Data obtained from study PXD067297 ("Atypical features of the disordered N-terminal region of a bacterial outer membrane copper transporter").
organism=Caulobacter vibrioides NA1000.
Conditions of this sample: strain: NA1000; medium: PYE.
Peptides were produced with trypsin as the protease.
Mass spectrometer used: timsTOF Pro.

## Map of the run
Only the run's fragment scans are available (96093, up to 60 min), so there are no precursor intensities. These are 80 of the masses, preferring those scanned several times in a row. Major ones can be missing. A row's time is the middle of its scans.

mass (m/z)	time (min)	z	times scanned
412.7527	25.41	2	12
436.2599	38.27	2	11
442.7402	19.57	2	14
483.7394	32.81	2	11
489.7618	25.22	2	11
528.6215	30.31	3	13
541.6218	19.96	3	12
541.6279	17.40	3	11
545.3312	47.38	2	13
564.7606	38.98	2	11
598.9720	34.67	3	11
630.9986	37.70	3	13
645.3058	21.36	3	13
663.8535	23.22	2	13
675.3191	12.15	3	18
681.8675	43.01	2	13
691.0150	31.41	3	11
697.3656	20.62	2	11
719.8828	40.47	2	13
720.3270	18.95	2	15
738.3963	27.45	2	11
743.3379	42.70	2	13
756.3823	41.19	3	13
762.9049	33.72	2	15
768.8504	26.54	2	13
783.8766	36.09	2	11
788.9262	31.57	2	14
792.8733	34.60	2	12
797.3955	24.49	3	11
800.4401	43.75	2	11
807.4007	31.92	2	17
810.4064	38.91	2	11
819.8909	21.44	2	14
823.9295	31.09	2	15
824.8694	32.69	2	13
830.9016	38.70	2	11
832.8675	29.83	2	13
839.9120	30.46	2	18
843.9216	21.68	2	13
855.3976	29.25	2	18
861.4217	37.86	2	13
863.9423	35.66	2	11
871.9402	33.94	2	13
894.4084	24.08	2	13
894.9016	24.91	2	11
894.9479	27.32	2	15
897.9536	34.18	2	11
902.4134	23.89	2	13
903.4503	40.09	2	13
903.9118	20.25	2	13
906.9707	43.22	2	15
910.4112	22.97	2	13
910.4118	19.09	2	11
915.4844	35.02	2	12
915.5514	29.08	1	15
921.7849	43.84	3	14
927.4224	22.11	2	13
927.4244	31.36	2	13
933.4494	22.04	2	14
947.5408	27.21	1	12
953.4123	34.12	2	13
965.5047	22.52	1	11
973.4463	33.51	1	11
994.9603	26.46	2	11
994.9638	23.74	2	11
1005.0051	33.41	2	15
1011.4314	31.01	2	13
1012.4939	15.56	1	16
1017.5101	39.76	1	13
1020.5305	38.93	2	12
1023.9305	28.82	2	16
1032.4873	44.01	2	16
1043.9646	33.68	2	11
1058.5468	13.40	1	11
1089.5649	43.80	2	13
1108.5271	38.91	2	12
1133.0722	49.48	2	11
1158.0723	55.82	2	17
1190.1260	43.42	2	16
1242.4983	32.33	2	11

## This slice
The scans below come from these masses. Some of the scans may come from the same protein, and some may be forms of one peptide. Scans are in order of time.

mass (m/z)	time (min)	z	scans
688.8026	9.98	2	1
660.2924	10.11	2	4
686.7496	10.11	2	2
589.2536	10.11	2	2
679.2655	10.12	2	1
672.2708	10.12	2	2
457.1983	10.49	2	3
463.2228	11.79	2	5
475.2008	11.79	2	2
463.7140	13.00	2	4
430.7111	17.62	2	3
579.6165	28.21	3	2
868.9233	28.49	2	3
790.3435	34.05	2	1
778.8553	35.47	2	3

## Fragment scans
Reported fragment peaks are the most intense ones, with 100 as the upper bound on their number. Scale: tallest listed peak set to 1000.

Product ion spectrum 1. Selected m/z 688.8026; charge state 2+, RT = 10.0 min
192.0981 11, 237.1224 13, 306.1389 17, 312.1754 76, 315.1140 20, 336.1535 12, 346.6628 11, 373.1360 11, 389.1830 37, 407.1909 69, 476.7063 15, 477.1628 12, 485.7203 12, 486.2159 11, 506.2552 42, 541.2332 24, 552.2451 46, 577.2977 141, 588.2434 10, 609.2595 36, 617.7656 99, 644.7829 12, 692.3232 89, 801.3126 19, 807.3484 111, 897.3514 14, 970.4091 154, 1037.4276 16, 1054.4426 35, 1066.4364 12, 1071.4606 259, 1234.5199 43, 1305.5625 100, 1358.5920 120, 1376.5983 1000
Best candidate: AAYTYDDAH(cam)HR, more likely than not
Explained peaks:
  312.1754 y2
  506.2552 y3
  577.2977 y4
  692.3232 y5
  346.6628 y5++
  807.3484 y6
  970.4091 y7
  1071.4606 y8
  1234.5199 y9
  617.7656 y9++
  1305.5625 y10
  306.1389 b3
  407.1909 b4
  476.7063 y7-H2O++
  1054.4426 y8-NH3
  609.2595 y9-NH3++
  389.1830 b4-H2O
  552.2451 b5-H2O
  1376.5983 precursor
  336.1535 int(AYT)

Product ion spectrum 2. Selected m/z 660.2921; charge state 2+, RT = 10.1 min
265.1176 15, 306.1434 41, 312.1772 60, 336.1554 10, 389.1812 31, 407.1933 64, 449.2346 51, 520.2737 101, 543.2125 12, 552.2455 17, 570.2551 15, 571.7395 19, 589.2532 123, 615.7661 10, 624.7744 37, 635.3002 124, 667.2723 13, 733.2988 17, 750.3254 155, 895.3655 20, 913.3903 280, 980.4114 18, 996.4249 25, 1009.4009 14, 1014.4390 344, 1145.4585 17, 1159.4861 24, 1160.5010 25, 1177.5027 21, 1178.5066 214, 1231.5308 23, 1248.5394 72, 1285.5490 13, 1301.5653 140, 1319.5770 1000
Best candidate: AAYTYDDAHHR, almost certain
Explained peaks:
  312.1772 y2
  449.2346 y3
  520.2737 y4
  635.3002 y5
  750.3254 y6
  913.3903 y7
  1014.4390 y8
  1177.5027 y9
  589.2532 y9++
  1248.5394 y10
  624.7744 y10++
  306.1434 b3
  407.1933 b4
  570.2551 b5
  1145.4585 b10
  733.2988 y6-NH3
  996.4249 y8-H2O
  1159.4861 y9-H2O
  615.7661 y10-H2O++
  389.1812 b4-H2O
  552.2455 b5-H2O
  667.2723 b6-H2O
  1319.5770 precursor
  265.1176 int(YT)
  336.1554 int(AYT)

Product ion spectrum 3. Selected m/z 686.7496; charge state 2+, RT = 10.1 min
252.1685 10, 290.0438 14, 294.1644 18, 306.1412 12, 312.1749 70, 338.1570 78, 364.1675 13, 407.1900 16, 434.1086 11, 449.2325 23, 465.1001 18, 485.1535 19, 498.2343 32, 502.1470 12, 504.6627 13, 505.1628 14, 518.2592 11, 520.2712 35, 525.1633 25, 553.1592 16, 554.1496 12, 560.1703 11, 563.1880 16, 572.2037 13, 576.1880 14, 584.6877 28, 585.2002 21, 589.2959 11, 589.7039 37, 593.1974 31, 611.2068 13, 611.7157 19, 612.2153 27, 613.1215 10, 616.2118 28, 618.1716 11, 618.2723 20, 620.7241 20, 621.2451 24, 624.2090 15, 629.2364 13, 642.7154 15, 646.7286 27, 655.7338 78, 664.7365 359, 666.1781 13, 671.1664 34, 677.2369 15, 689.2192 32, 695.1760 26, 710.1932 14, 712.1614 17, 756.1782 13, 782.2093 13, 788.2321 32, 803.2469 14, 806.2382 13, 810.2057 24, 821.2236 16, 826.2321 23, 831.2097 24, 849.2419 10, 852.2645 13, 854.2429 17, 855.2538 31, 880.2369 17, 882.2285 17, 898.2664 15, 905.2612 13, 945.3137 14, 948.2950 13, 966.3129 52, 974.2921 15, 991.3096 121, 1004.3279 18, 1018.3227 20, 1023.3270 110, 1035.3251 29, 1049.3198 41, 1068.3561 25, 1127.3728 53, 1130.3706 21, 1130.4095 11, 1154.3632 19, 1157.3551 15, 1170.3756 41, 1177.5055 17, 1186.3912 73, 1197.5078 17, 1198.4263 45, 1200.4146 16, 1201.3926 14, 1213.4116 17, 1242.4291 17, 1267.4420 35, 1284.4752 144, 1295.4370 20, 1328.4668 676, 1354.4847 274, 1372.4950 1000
Best candidate: AAYTYDDAHHR with an iron(III) ion in place of three protons (+52.911 Da); the site is not settled, about even
Explained peaks:
  312.1749 y2
  449.2325 y3
  520.2712 y4
  803.2469 y6
  966.3129 y7
  306.1412 b3
  407.1900 b4
  294.1644 y2-H2O
  618.2723 y5-NH3
  948.2950 y7-H2O
  1049.3198 y8-H2O
  525.1633 y8-H2O++
  642.7154 y10-NH3++

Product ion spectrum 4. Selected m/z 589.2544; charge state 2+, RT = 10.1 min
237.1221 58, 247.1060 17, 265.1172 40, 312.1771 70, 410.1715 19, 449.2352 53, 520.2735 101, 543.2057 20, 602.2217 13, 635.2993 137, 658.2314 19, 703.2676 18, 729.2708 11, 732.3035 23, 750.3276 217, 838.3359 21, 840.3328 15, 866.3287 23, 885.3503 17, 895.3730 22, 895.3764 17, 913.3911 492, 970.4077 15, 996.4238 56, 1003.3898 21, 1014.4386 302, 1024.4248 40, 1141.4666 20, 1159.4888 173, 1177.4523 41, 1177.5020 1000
Compared with scan 2, this peptide measures about 142.08 Da lighter. Recurring here: that scan's y2, y3, y4, y5, y6, y7 and y8. Moved by the same mass: scan 2's b4 to 265.1172 (b2 here), b10 to 1003.3898 (b8 here).
Best candidate: YTYDDAHHR, almost certain
Explained peaks:
  312.1771 y2
  449.2352 y3
  520.2735 y4
  635.2993 y5
  750.3276 y6
  913.3911 y7
  1014.4386 y8
  265.1172 b2
  543.2057 b4
  658.2314 b5
  729.2708 b6
  866.3287 b7
  1003.3898 b8
  895.3764 y7-H2O
  996.4238 y8-H2O
  247.1060 b2-H2O
  410.1715 b3-H2O
  237.1221 a2
  838.3359 a7
  1177.5020 precursor

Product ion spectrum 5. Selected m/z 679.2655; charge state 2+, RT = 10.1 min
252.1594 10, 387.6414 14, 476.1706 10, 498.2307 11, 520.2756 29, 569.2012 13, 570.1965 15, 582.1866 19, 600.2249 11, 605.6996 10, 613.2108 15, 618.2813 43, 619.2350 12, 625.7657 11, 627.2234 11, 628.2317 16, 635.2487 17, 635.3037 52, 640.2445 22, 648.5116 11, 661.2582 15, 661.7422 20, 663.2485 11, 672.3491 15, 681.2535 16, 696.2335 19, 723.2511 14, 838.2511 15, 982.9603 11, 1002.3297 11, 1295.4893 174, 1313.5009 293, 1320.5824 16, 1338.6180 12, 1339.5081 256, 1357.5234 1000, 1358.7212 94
Best candidate: AAYTYDDAHHR, carrying a calcium ion in place of two protons (+37.947 Da) at an undetermined site, about even
Explained peaks:
  520.2756 y4
  635.3037 y5
  476.1706 y7++
  838.2511 b7
  618.2813 y5-NH3
  1357.5234 precursor

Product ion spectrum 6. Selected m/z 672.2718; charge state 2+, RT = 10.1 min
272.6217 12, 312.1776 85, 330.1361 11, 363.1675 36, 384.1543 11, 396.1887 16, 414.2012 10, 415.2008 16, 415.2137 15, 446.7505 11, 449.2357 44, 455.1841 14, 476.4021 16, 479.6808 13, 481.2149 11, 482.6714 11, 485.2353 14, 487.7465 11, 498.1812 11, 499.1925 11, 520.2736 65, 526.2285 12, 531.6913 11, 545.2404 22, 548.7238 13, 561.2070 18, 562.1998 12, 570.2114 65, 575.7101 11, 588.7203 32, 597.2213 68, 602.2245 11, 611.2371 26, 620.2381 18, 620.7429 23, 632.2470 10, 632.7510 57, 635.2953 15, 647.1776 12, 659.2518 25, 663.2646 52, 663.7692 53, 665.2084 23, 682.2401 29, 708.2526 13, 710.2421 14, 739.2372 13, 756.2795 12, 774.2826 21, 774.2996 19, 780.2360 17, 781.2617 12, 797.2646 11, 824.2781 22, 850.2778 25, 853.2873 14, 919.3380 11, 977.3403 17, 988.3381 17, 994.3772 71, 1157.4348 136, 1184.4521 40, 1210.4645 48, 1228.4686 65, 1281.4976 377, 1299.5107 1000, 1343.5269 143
Best candidate: AAYTYDDAHHR + an aluminium ion in place of three protons (+23.958 Da) (site open), about even
Explained peaks:
  312.1776 y2
  449.2357 y3
  520.2736 y4
  659.2518 y5
  330.1361 y5++
  774.2826 y6
  824.2781 b7
  756.2795 y6-H2O
  919.3380 y7-H2O
  1184.4521 y9-NH3
  663.2646 precursor-H2O++
  663.7692 precursor-NH3++
  1343.5269 precursor

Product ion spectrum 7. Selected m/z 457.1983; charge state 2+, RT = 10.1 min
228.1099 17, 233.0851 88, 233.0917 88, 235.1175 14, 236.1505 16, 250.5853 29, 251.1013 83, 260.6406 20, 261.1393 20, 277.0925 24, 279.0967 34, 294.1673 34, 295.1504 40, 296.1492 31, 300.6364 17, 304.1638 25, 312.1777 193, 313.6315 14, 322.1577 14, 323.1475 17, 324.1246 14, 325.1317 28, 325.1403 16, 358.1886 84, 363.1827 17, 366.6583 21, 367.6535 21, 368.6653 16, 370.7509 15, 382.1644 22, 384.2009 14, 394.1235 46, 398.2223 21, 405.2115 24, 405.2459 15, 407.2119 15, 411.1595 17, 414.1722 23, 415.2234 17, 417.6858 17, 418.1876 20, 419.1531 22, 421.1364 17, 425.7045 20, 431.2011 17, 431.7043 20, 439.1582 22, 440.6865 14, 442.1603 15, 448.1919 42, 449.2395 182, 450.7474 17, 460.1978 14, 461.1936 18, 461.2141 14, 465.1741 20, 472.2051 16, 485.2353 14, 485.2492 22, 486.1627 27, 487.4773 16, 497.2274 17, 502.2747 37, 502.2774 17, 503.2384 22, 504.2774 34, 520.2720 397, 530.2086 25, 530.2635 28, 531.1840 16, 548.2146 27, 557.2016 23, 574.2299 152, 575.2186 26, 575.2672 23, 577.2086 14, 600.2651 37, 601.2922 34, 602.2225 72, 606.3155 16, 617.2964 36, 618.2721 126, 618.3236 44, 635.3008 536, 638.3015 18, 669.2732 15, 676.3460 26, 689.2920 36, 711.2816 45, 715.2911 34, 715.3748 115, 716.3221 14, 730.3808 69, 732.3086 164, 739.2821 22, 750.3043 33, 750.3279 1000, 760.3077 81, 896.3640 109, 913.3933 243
Against scan 4, this peptide measures about 264.11 Da lighter. Shared peaks include scan 4's y2, y3, y4, y5 and y6. Moved by the same mass: scan 4's b4 to 279.0967 (b2 here), b5 to 394.1235 (b3 here), b7 to 602.2225 (b5 here), b8 to 739.2821 (b6 here).
Best candidate: YDDAHHR, almost certain
Explained peaks:
  312.1777 y2
  449.2395 y3
  520.2720 y4
  260.6406 y4++
  635.3008 y5
  750.3279 y6
  279.0967 b2
  394.1235 b3
  602.2225 b5
  739.2821 b6
  294.1673 y2-H2O
  295.1504 y2-NH3
  503.2384 y4-NH3
  617.2964 y5-H2O
  618.2721 y5-NH3
  732.3086 y6-H2O
  366.6583 y6-H2O++
  251.1013 a2
  574.2299 a5
  711.2816 a6
  448.1919 precursor-H2O++
  913.3933 precursor
  439.1582 int(DDAH)

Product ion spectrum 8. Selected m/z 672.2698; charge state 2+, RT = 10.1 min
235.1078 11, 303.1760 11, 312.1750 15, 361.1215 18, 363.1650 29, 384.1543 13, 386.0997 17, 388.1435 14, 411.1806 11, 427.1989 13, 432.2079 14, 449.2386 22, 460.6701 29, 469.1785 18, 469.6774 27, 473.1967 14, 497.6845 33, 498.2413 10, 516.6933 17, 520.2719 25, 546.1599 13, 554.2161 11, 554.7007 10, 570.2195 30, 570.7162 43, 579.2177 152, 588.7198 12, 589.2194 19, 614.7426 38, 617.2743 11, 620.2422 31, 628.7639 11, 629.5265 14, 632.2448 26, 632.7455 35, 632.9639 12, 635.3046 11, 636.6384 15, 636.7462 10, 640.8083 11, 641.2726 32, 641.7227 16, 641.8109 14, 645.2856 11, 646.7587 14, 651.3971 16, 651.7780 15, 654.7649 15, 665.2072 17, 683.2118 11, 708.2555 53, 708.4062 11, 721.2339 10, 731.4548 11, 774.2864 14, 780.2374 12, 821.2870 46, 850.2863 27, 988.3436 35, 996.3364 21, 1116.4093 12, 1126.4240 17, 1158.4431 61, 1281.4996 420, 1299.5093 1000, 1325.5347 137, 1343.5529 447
Best candidate: AAYTYDDAHHR plus an aluminium ion in place of three protons (+23.958 Da), site not determined, about even
Explained peaks:
  312.1750 y2
  449.2386 y3
  520.2719 y4
  774.2864 y6
  469.1785 y7++
  636.7462 y10++
  516.6933 b9++
  432.2079 y3-NH3
  460.6701 y7-NH3++

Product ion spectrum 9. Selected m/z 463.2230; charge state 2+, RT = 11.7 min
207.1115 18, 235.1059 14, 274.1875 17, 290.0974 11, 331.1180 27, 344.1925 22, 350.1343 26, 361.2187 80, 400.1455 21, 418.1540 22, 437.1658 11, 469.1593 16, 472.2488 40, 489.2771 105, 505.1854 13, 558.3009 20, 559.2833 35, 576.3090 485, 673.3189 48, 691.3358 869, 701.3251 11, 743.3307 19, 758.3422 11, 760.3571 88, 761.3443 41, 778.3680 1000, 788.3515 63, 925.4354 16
Best candidate: FSDSQSVR, almost certain
Explained peaks:
  274.1875 y2
  361.2187 y3
  489.2771 y4
  576.3090 y5
  691.3358 y6
  778.3680 y7
  235.1059 b2
  350.1343 b3
  437.1658 b4
  344.1925 y3-NH3
  472.2488 y4-NH3
  558.3009 y5-H2O
  559.2833 y5-NH3
  673.3189 y6-H2O
  760.3571 y7-H2O
  761.3443 y7-NH3
  207.1115 a2
  925.4354 precursor
  290.0974 int(SDS)
  418.1540 int(SDSQ)

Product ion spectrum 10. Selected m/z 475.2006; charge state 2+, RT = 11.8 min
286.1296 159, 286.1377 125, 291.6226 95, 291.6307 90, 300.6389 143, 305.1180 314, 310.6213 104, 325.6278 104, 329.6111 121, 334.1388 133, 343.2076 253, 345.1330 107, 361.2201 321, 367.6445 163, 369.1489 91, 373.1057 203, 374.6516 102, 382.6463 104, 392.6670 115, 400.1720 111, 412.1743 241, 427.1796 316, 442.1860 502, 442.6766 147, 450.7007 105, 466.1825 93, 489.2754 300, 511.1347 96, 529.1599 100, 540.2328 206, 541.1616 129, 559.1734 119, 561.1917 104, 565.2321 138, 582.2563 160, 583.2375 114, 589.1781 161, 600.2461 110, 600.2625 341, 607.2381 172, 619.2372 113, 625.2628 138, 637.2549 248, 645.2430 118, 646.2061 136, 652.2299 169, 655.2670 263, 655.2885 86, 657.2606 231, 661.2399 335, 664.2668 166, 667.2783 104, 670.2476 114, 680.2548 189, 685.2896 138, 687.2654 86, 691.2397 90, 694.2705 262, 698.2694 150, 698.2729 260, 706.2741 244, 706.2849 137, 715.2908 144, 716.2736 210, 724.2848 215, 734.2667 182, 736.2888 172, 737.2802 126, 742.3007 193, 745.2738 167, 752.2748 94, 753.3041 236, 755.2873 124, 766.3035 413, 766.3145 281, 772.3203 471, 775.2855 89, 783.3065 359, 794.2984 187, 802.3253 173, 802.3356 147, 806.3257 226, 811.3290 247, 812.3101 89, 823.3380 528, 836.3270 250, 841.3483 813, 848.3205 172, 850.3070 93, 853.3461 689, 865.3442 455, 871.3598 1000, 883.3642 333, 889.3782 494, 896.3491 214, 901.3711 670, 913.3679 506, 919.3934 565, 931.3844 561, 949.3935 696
Best candidate: unassigned

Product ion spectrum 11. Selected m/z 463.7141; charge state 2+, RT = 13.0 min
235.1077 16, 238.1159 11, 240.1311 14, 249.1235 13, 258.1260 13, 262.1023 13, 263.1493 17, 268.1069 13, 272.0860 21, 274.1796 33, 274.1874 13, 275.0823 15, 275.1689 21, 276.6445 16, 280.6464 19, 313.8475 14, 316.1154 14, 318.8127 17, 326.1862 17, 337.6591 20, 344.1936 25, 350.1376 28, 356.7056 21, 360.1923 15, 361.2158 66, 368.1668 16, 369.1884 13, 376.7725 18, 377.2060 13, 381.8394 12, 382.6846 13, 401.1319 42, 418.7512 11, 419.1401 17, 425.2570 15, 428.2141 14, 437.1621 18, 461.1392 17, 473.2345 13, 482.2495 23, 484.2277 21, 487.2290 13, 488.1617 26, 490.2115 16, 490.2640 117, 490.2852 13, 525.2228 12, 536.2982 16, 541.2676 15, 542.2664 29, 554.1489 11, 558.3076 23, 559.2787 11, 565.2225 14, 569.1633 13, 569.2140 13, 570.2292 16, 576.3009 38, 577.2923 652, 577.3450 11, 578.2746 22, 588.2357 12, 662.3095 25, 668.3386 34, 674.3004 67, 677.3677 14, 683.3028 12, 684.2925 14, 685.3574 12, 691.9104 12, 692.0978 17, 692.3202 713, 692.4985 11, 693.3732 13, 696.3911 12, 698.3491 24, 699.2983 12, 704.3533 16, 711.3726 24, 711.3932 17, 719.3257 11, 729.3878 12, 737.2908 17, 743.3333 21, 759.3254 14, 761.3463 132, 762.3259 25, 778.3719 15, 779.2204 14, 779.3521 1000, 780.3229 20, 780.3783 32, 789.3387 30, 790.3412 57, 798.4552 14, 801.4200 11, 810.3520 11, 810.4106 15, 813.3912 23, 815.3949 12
Against scan 9, the neutral mass is about 0.98 Da heavier. The peaks in common include that scan's b2, b3, b4, y2 and y3. Shifted by that mass: that scan's y4 to 490.2640, y5 to 577.2923, y6 to 692.3202, y7 to 779.3521.
Best candidate: FSDSQ(deam)SVR, highly likely
Explained peaks:
  274.1874 y2
  361.2158 y3
  490.2640 y4
  577.2923 y5
  692.3202 y6
  779.3521 y7
  235.1077 b2
  350.1376 b3
  437.1621 b4
  344.1936 y3-NH3
  473.2345 y4-NH3
  559.2787 y5-H2O
  337.6591 y6-H2O++
  761.3463 y7-H2O
  762.3259 y7-NH3
  419.1401 int(SDSQ(deam))

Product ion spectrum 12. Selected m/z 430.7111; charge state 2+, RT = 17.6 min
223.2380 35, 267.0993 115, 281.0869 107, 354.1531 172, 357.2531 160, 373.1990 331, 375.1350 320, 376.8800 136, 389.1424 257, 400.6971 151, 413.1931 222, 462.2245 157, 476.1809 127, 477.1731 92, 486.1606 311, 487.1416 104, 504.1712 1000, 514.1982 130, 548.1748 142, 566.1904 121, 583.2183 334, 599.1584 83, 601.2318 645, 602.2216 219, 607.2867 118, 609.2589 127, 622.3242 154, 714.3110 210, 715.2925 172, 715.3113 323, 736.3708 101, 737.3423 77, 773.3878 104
Best candidate: D(-h2o)GYGEPIK, about even; DGYGE(-h2o)PIK, less likely
The site of the modification is ambiguous.
Explained peaks, taking the likeliest candidate:
  357.2531 y3
  375.1350 b4
  504.1712 b5
  601.2318 b6
  714.3110 b7
  373.1990 y7-H2O++
  486.1606 b5-H2O
  583.2183 b6-H2O
  476.1809 a5

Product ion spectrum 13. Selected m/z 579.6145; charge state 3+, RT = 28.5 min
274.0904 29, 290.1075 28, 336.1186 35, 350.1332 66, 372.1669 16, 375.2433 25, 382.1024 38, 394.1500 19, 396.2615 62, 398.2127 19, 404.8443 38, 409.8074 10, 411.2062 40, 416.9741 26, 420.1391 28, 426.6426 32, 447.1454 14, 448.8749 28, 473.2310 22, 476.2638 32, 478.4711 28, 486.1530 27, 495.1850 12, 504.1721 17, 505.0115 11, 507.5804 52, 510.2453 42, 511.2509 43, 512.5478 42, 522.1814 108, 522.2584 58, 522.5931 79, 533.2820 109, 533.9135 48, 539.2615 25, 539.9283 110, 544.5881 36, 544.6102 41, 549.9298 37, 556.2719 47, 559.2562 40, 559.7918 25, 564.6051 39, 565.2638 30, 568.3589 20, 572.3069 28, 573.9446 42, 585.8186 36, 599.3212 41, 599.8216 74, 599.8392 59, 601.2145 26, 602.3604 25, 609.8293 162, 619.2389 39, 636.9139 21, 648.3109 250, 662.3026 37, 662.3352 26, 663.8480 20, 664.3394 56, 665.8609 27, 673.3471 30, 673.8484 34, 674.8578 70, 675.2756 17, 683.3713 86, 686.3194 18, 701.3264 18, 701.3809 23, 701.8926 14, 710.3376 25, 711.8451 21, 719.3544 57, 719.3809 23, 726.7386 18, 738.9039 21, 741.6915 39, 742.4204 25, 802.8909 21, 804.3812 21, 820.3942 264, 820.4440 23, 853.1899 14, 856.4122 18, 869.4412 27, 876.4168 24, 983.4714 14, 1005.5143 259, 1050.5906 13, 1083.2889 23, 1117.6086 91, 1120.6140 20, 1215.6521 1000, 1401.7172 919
Best candidate: DGYGEPIK(cam)TADGGIMR, highly likely
Explained peaks:
  476.2638 y4
  533.2820 y5
  648.3109 y6
  719.3544 y7
  820.3942 y8
  1005.5143 y9
  559.7918 y10++
  1215.6521 y11
  1401.7172 y13
  336.1186 b3
  522.1814 b5
  619.2389 b6
  701.3264 y7-H2O
  599.3212 y11-H2O++
  599.8216 y11-NH3++
  663.8480 y12-H2O++
  664.3394 y12-NH3++
  802.8909 y15-NH3++
  504.1721 b5-H2O
  601.2145 b6-H2O
  573.9446 precursor-NH3+++
  350.1332 int(YGE)
  396.2615 int(PIK(cam))
  473.2310 int(K(cam)TAD)
  683.3713 int(PIK(cam)TAD)

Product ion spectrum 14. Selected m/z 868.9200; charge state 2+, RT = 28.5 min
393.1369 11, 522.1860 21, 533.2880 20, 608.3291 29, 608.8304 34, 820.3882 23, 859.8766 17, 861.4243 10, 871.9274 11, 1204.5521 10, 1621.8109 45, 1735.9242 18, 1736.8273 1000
Best candidate: DGYGEPIK(cam)TADGGIMR, less likely
Explained peaks:
  533.2880 y5
  820.3882 y8
  608.3291 y11++
  1621.8109 y15
  393.1369 b4
  522.1860 b5
  1204.5521 b11
  1736.8273 precursor
  608.8304 y11++ M+1

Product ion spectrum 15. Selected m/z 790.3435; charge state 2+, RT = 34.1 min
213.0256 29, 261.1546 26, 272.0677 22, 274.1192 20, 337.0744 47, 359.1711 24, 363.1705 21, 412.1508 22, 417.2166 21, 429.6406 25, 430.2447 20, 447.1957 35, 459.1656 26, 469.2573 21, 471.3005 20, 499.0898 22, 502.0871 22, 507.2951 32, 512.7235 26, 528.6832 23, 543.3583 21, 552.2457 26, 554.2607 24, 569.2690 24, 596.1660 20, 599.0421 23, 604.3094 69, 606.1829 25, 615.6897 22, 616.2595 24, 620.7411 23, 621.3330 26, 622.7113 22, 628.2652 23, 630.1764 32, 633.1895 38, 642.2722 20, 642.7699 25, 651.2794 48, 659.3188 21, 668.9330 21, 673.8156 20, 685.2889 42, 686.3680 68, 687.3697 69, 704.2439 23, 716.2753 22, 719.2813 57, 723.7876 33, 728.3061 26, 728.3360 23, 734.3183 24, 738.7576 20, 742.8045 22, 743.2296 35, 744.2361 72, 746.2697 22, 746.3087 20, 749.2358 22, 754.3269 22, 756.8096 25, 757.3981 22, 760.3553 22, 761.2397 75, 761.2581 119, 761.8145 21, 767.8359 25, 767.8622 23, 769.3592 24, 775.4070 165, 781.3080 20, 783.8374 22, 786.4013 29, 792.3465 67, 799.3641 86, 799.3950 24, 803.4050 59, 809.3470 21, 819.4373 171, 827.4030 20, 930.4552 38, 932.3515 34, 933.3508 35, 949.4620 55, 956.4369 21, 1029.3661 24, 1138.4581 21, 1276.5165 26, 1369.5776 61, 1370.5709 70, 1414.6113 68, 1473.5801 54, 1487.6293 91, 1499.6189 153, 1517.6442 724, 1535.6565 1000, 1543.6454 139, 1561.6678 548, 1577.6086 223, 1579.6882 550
Best candidate: FSQDMQPTNVFGGK + an aluminium ion in place of three protons (+23.958 Da) (site open), less likely
Explained peaks:
  261.1546 y3
  507.2951 y5
  621.3330 y6
  819.4373 y8
  363.1705 b3
  633.1895 b5
  761.2581 b6
  604.3094 y6-NH3
  930.4552 y9-NH3
  1414.6113 y13-H2O
  743.2296 b6-H2O
  744.2361 b6-NH3
  1579.6882 precursor

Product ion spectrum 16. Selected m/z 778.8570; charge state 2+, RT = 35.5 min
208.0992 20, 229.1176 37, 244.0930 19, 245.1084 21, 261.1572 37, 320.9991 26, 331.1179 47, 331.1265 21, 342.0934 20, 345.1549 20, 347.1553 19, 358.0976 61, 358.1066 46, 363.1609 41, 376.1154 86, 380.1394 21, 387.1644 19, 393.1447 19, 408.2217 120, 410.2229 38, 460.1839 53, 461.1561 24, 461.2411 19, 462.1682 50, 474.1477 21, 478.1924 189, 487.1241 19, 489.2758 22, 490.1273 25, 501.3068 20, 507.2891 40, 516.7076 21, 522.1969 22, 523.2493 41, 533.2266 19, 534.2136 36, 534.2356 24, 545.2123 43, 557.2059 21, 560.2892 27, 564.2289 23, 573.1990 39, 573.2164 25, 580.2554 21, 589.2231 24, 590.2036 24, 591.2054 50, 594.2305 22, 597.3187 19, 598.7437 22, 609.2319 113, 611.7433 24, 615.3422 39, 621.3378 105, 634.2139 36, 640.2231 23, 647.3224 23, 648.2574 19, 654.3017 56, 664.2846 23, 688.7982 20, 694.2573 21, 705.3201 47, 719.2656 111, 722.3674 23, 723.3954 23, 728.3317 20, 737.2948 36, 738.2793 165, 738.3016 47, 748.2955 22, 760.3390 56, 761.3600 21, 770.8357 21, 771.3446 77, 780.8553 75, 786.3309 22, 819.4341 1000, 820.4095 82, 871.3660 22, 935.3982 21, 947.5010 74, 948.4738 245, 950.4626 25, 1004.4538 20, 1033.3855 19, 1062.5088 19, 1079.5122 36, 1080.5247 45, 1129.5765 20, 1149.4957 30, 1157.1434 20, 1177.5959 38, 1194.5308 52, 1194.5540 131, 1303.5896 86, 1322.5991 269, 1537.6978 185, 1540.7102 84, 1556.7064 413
Best candidate: FSQDMQ(deam)PTNVFGGK, almost certain
Explained peaks:
  261.1572 y3
  408.2217 y4
  507.2891 y5
  621.3378 y6
  819.4341 y8
  410.2229 y8++
  948.4738 y9
  1079.5122 y10
  1194.5540 y11
  1322.5991 y12
  705.3201 y13++
  363.1609 b3
  478.1924 b4
  609.2319 b5
  738.2793 b6
  1149.4957 b10
  1062.5088 y10-NH3
  345.1549 b3-H2O
  460.1839 b4-H2O
  1033.3855 b9-NH3
  1556.7064 precursor
  244.0930 int(QD)
  331.1265 int(SQD)
  376.1154 int(DMQ(deam))
  1080.5247 y10 M+1

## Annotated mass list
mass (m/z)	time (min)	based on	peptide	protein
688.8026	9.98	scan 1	AAYTYDDAH(cam)HR (uncertain)	TonB-dependent receptor (A0A0H3C4Q2), if the peptide is right
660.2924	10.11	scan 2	AAYTYDDAHHR	TonB-dependent receptor (A0A0H3C4Q2)
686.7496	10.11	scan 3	AAYTYDDAHHR with an iron(III) ion in place of three protons (+52.911 Da) (unlocalised) (only a guess)	TonB-dependent receptor (A0A0H3C4Q2), if the peptide is right
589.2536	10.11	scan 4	YTYDDAHHR	TonB-dependent receptor (A0A0H3C4Q2)
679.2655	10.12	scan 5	AAYTYDDAHHR + a calcium ion in place of two protons (+37.947 Da) (site open) (only a guess)	TonB-dependent receptor (A0A0H3C4Q2), if the peptide is right
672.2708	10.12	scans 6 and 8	AAYTYDDAHHR plus an aluminium ion in place of three protons (+23.958 Da), site not determined (only a guess)	TonB-dependent receptor (A0A0H3C4Q2), if the peptide is right
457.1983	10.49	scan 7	YDDAHHR	TonB-dependent receptor (A0A0H3C4Q2)
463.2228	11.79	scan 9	FSDSQSVR	TonB-dependent receptor (A0A0H3C4Q2)
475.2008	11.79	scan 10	unassigned	-
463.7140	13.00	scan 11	FSDSQ(deam)SVR	TonB-dependent receptor (A0A0H3C4Q2)
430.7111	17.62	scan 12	D(-h2o)GYGEPIK (only a guess)	TonB-dependent receptor (A0A0H3C4Q2), if the peptide is right
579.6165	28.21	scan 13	DGYGEPIK(cam)TADGGIMR	TonB-dependent receptor (A0A0H3C4Q2)
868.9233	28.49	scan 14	DGYGEPIK(cam)TADGGIMR (only a guess)	TonB-dependent receptor (A0A0H3C4Q2), if the peptide is right
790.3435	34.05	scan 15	FSQDMQPTNVFGGK plus an aluminium ion in place of three protons (+23.958 Da), site not determined (only a guess)	TonB-dependent receptor (A0A0H3C4Q2), if the peptide is right
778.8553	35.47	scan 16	FSQDMQ(deam)PTNVFGGK	TonB-dependent receptor (A0A0H3C4Q2)

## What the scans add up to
- Scans 2, 4, 7, 9, 11, 13 and 16: 6 peptides of TonB-dependent receptor (CCNA_00210, A0A0H3C4Q2). These scans cover residues 399-417 and 425-454 of its 803 residues. Scans 1, 3, 5, 6, 8, 12, 14 and 15 may belong here too.